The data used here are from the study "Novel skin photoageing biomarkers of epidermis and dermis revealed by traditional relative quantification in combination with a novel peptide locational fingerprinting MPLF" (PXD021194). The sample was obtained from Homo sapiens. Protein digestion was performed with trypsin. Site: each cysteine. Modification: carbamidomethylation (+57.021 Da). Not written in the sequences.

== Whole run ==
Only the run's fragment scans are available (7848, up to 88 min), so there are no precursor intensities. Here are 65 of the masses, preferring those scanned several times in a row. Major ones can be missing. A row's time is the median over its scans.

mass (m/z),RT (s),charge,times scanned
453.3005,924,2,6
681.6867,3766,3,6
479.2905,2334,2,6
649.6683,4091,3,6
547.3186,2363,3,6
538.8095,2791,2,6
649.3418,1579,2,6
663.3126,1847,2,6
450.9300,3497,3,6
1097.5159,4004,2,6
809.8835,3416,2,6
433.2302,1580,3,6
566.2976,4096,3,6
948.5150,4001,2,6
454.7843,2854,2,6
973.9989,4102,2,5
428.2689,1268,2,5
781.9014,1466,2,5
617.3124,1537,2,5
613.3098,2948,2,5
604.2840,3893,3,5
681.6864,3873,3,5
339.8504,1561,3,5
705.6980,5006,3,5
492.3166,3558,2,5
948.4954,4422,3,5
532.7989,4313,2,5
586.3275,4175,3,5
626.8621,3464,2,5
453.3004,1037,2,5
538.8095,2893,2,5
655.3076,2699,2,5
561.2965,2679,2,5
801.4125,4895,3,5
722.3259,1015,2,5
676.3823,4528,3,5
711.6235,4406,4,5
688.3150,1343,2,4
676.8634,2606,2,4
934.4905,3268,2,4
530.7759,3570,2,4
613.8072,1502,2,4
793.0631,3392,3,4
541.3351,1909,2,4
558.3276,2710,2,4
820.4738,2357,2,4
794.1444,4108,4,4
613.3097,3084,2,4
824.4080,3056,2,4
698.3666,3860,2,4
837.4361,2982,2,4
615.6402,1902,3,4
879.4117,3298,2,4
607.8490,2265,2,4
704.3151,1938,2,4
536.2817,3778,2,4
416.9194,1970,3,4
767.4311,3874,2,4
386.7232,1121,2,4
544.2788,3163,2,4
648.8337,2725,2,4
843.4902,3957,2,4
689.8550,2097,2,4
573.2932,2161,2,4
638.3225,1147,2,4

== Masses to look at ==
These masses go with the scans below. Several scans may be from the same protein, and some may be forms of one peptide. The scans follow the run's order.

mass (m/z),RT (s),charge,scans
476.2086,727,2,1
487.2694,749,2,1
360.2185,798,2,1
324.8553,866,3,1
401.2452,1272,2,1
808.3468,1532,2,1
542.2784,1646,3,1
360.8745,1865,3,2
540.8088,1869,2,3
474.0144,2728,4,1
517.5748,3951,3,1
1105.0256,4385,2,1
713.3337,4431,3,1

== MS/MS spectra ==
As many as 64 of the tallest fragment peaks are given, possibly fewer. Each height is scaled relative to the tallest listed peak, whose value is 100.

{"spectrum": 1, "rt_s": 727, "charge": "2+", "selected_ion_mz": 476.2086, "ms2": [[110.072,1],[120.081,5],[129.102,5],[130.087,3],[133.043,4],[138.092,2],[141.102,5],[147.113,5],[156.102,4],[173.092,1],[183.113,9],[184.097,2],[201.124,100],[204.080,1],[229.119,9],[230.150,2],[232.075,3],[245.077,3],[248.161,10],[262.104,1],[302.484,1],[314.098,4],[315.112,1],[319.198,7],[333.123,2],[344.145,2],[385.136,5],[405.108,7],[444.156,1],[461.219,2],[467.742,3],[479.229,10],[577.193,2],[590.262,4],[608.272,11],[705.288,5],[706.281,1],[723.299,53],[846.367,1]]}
Suggested sequence: DLDECATK (secure, 99%)
Explained peaks: 147.11 y_1; 248.16 y_2; 319.20 y_3; 479.23 y_4; 608.27 y_5; 723.30 y_6; 229.12 b_2; 344.15 b_3; 129.10 y_1-H2O; 130.09 y_1-NH3; 230.15 y_2-H2O; 461.22 y_4-H2O; 590.26 y_5-H2O; 705.29 y_6-H2O; 201.12 a_2; 173.09 internal AT; 204.08 internal CA-CO; 232.08 internal CA; 245.08 internal DE; 315.11 internal CAT-H2O; 333.12 internal CAT; 405.11 internal DEC; 133.04 imm(C(cam))

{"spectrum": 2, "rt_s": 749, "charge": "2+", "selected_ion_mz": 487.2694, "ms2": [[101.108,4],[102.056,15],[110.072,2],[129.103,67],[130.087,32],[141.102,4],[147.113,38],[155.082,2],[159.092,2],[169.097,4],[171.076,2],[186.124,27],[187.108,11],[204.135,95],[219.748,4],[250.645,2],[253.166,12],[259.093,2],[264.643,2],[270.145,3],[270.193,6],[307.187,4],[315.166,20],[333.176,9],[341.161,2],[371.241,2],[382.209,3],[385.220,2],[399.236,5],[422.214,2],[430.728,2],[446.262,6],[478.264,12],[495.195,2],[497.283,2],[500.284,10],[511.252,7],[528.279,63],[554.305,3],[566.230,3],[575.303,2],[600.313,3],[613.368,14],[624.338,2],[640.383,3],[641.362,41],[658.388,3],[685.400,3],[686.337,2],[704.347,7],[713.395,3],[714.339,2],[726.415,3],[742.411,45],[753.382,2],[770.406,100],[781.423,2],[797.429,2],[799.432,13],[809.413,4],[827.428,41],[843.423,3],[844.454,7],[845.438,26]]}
Suggested sequence: LREEIEGK (secure, 99%)
Explained peaks: 147.11 y_1; 204.14 y_2; 333.18 y_3; 446.26 y_4; 575.30 y_5; 704.35 y_6; 430.73 y_7++; 270.19 b_2; 399.24 b_3; 528.28 b_4; 264.64 b_4++; 641.36 b_5; 770.41 b_6; 827.43 b_7; 129.10 y_1-H2O; 130.09 y_1-NH3; 186.12 y_2-H2O; 187.11 y_2-NH3; 315.17 y_3-H2O; 686.34 y_6-H2O; 843.42 y_7-NH3; 422.21 y_7-NH3++; 253.17 b_2-NH3; 382.21 b_3-NH3; 511.25 b_4-NH3; 624.34 b_5-NH3; 753.38 b_6-NH3; 809.41 b_7-H2O; 371.24 a_3; 500.28 a_4; 613.37 a_5; 742.41 a_6; 799.43 a_7; 478.26 prec-H2O++; 259.09 internal EE; 101.11 imm(K); 102.06 imm(E)

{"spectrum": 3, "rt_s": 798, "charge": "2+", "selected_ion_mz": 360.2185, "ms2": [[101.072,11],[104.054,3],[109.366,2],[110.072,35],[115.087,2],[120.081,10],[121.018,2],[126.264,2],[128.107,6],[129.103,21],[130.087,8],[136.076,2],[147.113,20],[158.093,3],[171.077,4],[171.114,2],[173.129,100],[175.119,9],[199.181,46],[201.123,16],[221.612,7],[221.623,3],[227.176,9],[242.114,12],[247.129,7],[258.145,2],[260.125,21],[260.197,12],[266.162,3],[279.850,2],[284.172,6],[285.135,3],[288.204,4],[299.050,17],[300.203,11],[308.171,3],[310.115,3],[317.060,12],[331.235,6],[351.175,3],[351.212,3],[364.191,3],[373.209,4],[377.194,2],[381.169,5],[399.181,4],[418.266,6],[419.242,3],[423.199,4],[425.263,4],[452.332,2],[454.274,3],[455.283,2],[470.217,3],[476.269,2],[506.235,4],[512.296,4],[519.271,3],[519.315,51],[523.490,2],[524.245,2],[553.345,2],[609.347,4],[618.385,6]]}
Suggested sequence: TVTSALK (secure, 99%)
Explained peaks: 147.11 y_1; 260.20 y_2; 331.24 y_3; 418.27 y_4; 519.32 y_5; 618.39 y_6; 201.12 b_2; 129.10 y_1-H2O; 130.09 y_1-NH3; 173.13 a_2; 351.21 prec-H2O++; 242.11 internal TSA-H2O; 260.13 internal TSA; 373.21 internal TSAL

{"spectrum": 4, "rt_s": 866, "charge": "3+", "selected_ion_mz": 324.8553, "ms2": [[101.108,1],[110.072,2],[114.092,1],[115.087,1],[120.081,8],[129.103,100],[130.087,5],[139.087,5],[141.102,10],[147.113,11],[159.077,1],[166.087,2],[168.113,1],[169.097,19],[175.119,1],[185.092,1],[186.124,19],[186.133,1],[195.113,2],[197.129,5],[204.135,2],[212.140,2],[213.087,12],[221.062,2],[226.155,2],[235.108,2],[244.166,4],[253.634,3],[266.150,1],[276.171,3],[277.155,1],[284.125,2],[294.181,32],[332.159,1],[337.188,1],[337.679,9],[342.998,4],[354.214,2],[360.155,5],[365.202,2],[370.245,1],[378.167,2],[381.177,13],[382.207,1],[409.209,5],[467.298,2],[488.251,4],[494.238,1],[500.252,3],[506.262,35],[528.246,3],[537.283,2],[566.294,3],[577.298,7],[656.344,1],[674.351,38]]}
Suggested sequence: IGKPAPDFK (secure, 99%)
Explained peaks: 147.11 y_1; 294.18 y_2; 409.21 y_3; 506.26 y_4; 253.63 y_4++; 577.30 y_5; 674.35 y_6; 337.68 y_6++; 467.30 b_5; 129.10 y_1-H2O; 130.09 y_1-NH3; 276.17 y_2-H2O; 277.16 y_2-NH3; 488.25 y_4-H2O; 656.34 y_6-H2O; 141.10 b_3-H2O++; 169.10 internal PA; 185.09 internal PD-CO; 186.12 internal GK; 213.09 internal PD; 226.16 internal KP; 266.15 internal PAP; 284.13 internal APD; 354.21 internal GKPA; 360.16 internal PDF; 381.18 internal PAPD; 528.25 internal PAPDF; 101.11 imm(K); 120.08 imm(F)

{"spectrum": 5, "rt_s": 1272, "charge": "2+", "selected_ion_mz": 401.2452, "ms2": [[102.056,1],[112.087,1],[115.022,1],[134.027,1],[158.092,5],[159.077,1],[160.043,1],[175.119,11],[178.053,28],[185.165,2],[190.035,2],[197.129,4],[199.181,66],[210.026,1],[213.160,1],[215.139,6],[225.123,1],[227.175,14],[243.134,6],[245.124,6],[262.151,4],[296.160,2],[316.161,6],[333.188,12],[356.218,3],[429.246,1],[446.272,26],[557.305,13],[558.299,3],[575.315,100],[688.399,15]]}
Suggested sequence: LIEIASR (secure, 99%)
Explained peaks: 175.12 y_1; 262.15 y_2; 333.19 y_3; 446.27 y_4; 575.32 y_5; 688.40 y_6; 227.18 b_2; 356.22 b_3; 158.09 y_1-NH3; 245.12 y_2-NH3; 316.16 y_3-NH3; 429.25 y_4-NH3; 557.31 y_5-H2O; 199.18 a_2; 159.08 internal AS; 215.14 internal IE-CO; 225.12 internal IE-H2O; 243.13 internal IE; 102.06 imm(E); 112.09 imm(R-NH3)

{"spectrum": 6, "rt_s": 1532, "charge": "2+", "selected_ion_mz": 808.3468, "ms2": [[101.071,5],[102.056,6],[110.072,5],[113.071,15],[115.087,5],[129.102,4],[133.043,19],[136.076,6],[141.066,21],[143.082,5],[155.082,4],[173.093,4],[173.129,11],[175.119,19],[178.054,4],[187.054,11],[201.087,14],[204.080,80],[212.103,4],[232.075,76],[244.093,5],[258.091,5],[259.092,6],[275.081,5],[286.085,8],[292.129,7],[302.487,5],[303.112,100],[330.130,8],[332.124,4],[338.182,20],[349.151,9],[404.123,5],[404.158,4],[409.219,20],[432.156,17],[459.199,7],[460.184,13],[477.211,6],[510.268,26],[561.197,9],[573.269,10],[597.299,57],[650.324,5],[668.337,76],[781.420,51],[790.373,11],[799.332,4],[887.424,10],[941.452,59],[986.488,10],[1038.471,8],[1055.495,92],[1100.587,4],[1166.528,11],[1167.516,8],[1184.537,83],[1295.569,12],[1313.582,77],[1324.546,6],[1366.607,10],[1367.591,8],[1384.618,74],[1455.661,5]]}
Suggested sequence: CAAEENCLASTAYR (secure, 99%)
Explained peaks: 175.12 y_1; 338.18 y_2; 409.22 y_3; 510.27 y_4; 597.30 y_5; 668.34 y_6; 781.42 y_7; 941.45 y_8; 1055.50 y_9; 1184.54 y_10; 1313.58 y_11; 1384.62 y_12; 1455.66 y_13; 232.08 b_2; 303.11 b_3; 432.16 b_4; 561.20 b_5; 650.32 y_6-H2O; 1038.47 y_9-NH3; 1166.53 y_10-H2O; 1167.52 y_10-NH3; 1295.57 y_11-H2O; 1366.61 y_12-H2O; 1367.59 y_12-NH3; 133.04 a_1; 204.08 a_2; 404.16 a_4; 115.09 internal AA-CO; 143.08 internal AA; 155.08 internal TA-H2O; 173.09 internal TA; 201.09 internal AE; 244.09 internal EN; 259.09 internal EE; 275.08 internal NC; 330.13 internal AEE; 404.12 internal ENC; 459.20 internal NCLA; 102.06 imm(E); 136.08 imm(Y)

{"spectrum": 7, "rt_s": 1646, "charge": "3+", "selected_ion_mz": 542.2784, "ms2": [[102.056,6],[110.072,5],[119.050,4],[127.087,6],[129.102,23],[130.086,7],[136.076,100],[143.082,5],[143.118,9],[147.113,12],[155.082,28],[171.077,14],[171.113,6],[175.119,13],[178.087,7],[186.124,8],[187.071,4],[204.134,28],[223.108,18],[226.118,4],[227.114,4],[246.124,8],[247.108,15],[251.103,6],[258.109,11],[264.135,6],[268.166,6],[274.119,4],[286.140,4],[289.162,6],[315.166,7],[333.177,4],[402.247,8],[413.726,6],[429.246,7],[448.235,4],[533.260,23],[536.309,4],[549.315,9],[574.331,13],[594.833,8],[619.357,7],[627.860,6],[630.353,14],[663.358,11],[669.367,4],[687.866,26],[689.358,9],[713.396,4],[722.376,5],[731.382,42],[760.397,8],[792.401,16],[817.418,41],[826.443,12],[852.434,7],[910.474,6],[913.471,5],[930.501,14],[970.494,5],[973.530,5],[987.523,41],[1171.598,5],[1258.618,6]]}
Against scan 2, the neutral mass is about 651.29 Da heavier. Shared peaks include scan 2's y_1, y_2 and y_3.
Suggested sequence: YSDASKLREEIEGK (secure, 99%)
Explained peaks: 147.11 y_1; 204.13 y_2; 333.18 y_3; 973.53 y_8; 594.83 y_10++; 630.35 y_11++; 687.87 y_12++; 731.38 y_13++; 251.10 b_2; 129.10 y_1-H2O; 130.09 y_1-NH3; 186.12 y_2-H2O; 315.17 y_3-H2O; 722.38 y_13-H2O++; 223.11 a_2; 102.06 imm(E); 136.08 imm(Y)

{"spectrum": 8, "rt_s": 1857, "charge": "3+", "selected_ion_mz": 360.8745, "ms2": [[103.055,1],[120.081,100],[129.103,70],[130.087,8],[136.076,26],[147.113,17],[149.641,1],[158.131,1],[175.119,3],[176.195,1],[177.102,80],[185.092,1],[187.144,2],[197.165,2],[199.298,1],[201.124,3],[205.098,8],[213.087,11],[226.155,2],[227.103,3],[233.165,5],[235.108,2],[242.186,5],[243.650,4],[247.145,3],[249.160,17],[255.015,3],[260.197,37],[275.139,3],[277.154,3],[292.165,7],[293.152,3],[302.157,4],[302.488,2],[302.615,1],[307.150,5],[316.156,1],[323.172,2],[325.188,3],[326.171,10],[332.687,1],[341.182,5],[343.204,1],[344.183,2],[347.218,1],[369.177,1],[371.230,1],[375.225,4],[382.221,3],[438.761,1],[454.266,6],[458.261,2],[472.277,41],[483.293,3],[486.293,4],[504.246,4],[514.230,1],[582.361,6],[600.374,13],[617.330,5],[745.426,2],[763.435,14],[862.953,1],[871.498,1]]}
Suggested sequence: GFIYKPDLK (secure, 99%)
Explained peaks: 147.11 y_1; 260.20 y_2; 375.23 y_3; 472.28 y_4; 600.37 y_5; 763.44 y_6; 382.22 y_6++; 438.76 y_7++; 205.10 b_2; 129.10 y_1-H2O; 130.09 y_1-NH3; 242.19 y_2-H2O; 454.27 y_4-H2O; 582.36 y_5-H2O; 745.43 y_6-H2O; 177.10 a_2; 185.09 internal PD-CO; 213.09 internal PD; 226.16 internal KP; 249.16 internal IY-CO; 277.15 internal IY; 292.17 internal YK; 326.17 internal PDL; 341.18 internal KPD; 504.25 internal YKPD; 120.08 imm(F); 136.08 imm(Y)

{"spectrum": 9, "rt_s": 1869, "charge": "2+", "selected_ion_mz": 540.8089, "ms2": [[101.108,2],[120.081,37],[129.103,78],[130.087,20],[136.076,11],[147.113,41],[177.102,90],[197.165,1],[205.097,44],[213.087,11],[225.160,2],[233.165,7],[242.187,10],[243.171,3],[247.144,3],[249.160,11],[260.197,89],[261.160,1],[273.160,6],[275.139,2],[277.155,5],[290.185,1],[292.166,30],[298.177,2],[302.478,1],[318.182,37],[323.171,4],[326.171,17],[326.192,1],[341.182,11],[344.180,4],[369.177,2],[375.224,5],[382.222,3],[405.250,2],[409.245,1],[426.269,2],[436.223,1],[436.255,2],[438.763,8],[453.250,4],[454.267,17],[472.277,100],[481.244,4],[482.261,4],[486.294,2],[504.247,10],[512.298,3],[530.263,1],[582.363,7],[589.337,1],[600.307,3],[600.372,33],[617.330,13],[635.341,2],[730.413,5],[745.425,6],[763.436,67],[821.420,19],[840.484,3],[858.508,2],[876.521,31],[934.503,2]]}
The same neutral mass as scan 8, in a different charge state and at about the same time. Recurring here: that scan's y_1, y_2, y_3, y_4, y_5, y_6, y_6++ and y_7++.
Suggested sequence: GFIYKPDLK (secure, 99%)
Explained peaks: 147.11 y_1; 260.20 y_2; 375.22 y_3; 472.28 y_4; 600.37 y_5; 763.44 y_6; 382.22 y_6++; 876.52 y_7; 438.76 y_7++; 512.30 y_8++; 205.10 b_2; 318.18 b_3; 481.24 b_4; 821.42 b_7; 934.50 b_8; 129.10 y_1-H2O; 130.09 y_1-NH3; 242.19 y_2-H2O; 243.17 y_2-NH3; 454.27 y_4-H2O; 582.36 y_5-H2O; 745.43 y_6-H2O; 858.51 y_7-H2O; 177.10 a_2; 290.19 a_3; 453.25 a_4; 213.09 internal PD; 233.17 internal FI-CO; 249.16 internal IY-CO; 261.16 internal FI; 277.16 internal IY; 292.17 internal YK; 326.17 internal PDL; 341.18 internal KPD; 405.25 internal IYK; 504.25 internal YKPD; 101.11 imm(K); 120.08 imm(F); 136.08 imm(Y)

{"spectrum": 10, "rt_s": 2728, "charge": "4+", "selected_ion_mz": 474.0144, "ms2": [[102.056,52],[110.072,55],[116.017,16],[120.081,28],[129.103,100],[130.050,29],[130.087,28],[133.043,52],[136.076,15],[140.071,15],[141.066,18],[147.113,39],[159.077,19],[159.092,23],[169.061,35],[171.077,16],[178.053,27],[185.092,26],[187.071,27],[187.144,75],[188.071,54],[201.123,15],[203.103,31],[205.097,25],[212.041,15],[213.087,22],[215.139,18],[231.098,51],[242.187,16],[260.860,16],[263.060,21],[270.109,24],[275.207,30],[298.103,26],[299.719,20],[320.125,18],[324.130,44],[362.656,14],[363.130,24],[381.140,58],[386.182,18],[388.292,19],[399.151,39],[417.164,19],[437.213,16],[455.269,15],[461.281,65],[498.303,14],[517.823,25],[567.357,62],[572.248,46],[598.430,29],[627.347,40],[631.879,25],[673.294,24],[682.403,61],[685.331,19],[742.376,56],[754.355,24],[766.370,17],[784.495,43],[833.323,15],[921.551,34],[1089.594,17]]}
Suggested sequence: EGETITEVIHGEPIIKK (secure, 99%)
Explained peaks: 147.11 y_1; 275.21 y_2; 388.29 y_3; 598.43 y_5; 299.72 y_5++; 784.50 y_7; 921.55 y_8; 461.28 y_8++; 517.82 y_9++; 567.36 y_10++; 631.88 y_11++; 682.40 y_12++; 455.27 y_12+++; 187.07 b_2; 417.16 b_4; 129.10 y_1-H2O; 130.09 y_1-NH3; 169.06 b_2-H2O; 298.10 b_3-H2O; 399.15 b_4-H2O; 102.06 a_1; 159.08 a_2; 324.13 internal HGE; 437.21 internal IHGE; 110.07 imm(H)

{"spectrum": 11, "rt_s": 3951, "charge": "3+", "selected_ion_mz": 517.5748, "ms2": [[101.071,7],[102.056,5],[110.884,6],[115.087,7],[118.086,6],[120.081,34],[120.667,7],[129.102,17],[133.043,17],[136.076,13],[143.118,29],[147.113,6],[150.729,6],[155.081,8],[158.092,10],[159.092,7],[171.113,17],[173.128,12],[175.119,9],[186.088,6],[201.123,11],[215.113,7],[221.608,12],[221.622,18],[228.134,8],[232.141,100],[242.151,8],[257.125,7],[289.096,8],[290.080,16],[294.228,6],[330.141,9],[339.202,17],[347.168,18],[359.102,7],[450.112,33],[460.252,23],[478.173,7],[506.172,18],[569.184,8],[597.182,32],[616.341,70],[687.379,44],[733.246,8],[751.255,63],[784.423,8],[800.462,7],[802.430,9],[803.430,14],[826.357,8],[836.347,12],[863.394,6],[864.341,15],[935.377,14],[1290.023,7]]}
Suggested sequence: CECFPGLAVGLDGR (secure, 99%)
Explained peaks: 175.12 y_1; 232.14 y_2; 347.17 y_3; 460.25 y_4; 616.34 y_6; 687.38 y_7; 800.46 y_8; 290.08 b_2; 450.11 b_3; 597.18 b_4; 751.26 b_6; 864.34 b_7; 935.38 b_8; 158.09 y_1-NH3; 215.11 y_2-NH3; 330.14 y_3-NH3; 221.62 y_4-H2O++; 733.25 b_6-H2O; 133.04 a_1; 569.18 a_4; 836.35 a_7; 143.12 internal GL-CO; 155.08 internal PG; 171.11 internal GL; 228.13 internal AVG; 242.15 internal GLA; 339.20 internal PGLA; 102.06 imm(E); 120.08 imm(F)

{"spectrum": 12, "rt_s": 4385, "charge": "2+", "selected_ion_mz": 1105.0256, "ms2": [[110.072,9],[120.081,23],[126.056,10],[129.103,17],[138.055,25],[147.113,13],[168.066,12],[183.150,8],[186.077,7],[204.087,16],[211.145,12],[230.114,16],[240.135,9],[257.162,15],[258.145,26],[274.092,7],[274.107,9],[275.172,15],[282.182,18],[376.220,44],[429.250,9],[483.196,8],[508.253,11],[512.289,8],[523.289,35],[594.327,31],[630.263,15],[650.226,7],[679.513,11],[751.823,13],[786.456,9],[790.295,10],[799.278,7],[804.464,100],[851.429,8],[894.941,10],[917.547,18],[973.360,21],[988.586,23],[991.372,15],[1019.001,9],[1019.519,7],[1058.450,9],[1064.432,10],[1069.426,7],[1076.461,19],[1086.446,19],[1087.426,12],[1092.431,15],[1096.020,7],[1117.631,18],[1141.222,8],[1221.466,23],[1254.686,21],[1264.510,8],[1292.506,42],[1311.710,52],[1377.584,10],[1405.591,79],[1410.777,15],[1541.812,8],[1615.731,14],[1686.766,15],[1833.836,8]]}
Suggested sequence: GDTFSCMVGHEALPLAFTQK (secure, 99%)
Explained peaks: 147.11 y_1; 275.17 y_2; 376.22 y_3; 523.29 y_4; 594.33 y_5; 804.46 y_7; 917.55 y_8; 988.59 y_9; 1117.63 y_10; 1254.69 y_11; 1311.71 y_12; 1410.78 y_13; 1541.81 y_14; 851.43 y_15++; 894.94 y_16++; 1019.00 y_18++; 274.11 b_3; 799.28 b_7; 1092.43 b_10; 1221.47 b_11; 1292.51 b_12; 1405.59 b_13; 751.82 b_14++; 1615.73 b_15; 1686.77 b_16; 1833.84 b_17; 129.10 y_1-H2O; 257.16 y_2-H2O; 258.15 y_2-NH3; 786.46 y_7-H2O; 650.23 b_6-H2O; 1064.43 a_10; 1264.51 a_12; 1096.02 prec-H2O++; 183.15 internal LP-CO; 211.15 internal LP; 230.11 internal TQ; 282.18 internal ALP; 429.25 internal PLAF; 110.07 imm(H); 120.08 imm(F)

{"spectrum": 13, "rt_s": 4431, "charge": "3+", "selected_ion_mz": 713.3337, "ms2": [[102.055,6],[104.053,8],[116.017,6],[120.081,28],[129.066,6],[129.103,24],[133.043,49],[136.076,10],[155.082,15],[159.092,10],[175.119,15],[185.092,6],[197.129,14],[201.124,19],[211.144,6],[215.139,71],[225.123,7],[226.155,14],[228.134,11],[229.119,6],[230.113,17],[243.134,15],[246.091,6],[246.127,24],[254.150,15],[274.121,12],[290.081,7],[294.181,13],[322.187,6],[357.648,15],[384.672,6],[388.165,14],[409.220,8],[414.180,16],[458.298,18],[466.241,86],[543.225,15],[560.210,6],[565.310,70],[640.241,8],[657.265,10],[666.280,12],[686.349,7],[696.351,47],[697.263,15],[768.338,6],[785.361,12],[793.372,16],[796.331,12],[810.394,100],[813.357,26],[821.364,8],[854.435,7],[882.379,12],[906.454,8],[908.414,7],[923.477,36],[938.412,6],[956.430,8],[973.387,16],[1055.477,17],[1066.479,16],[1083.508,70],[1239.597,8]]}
Suggested sequence: EIPGVCENGVCINMVGSFR (secure, 99%)
Explained peaks: 175.12 y_1; 322.19 y_2; 409.22 y_3; 466.24 y_4; 565.31 y_5; 696.35 y_6; 810.39 y_7; 923.48 y_8; 1083.51 y_9; 1239.60 y_11; 243.13 b_2; 1055.48 b_10; 793.37 y_7-NH3; 906.45 y_8-NH3; 1066.48 y_9-NH3; 225.12 b_2-H2O; 938.41 b_9-H2O; 102.06 a_1; 215.14 a_2; 155.08 internal PG; 211.14 internal IP; 228.13 internal IN; 246.09 internal NM; 246.13 internal CI-CO; 254.15 internal PGV; 274.12 internal CI; 290.08 internal CE; 388.17 internal CIN; 414.18 internal PGVC; 543.23 internal PGVCE; 657.27 internal PGVCEN; 104.05 imm(M); 120.08 imm(F); 133.04 imm(C(cam))

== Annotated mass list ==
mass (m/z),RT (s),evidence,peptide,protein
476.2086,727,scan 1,DLDECATK,FBN1
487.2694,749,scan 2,LREEIEGK,POSTN
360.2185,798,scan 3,TVTSALK,EHD2
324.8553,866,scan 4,IGKPAPDFK,PRDX2
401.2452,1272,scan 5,LIEIASR,LAMC1 (or a close relative)
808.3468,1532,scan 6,CAAEENCLASTAYR,LOX
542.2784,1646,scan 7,YSDASKLREEIEGK,POSTN
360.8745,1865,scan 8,GFIYKPDLK,FBN1
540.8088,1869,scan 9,GFIYKPDLK,FBN1
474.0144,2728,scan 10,EGETITEVIHGEPIIKK,POSTN
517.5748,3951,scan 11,CECFPGLAVGLDGR,FBN1
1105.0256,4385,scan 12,GDTFSCMVGHEALPLAFTQK,IGHA1
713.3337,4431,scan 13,EIPGVCENGVCINMVGSFR,FBN1

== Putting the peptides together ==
- Scans 1, 8, 9, 11 and 13: 4 peptides of Fibrillin-1 (FBN1, P35555). These scans cover residues 637-650, 795-803, 1772-1790 and 2485-2492 of its 2871 residues.
- Scans 2, 7 and 10: 3 peptides of Periostin (POSTN, Q15063). These scans cover residues 116-129 and 716-732 of its 836 residues.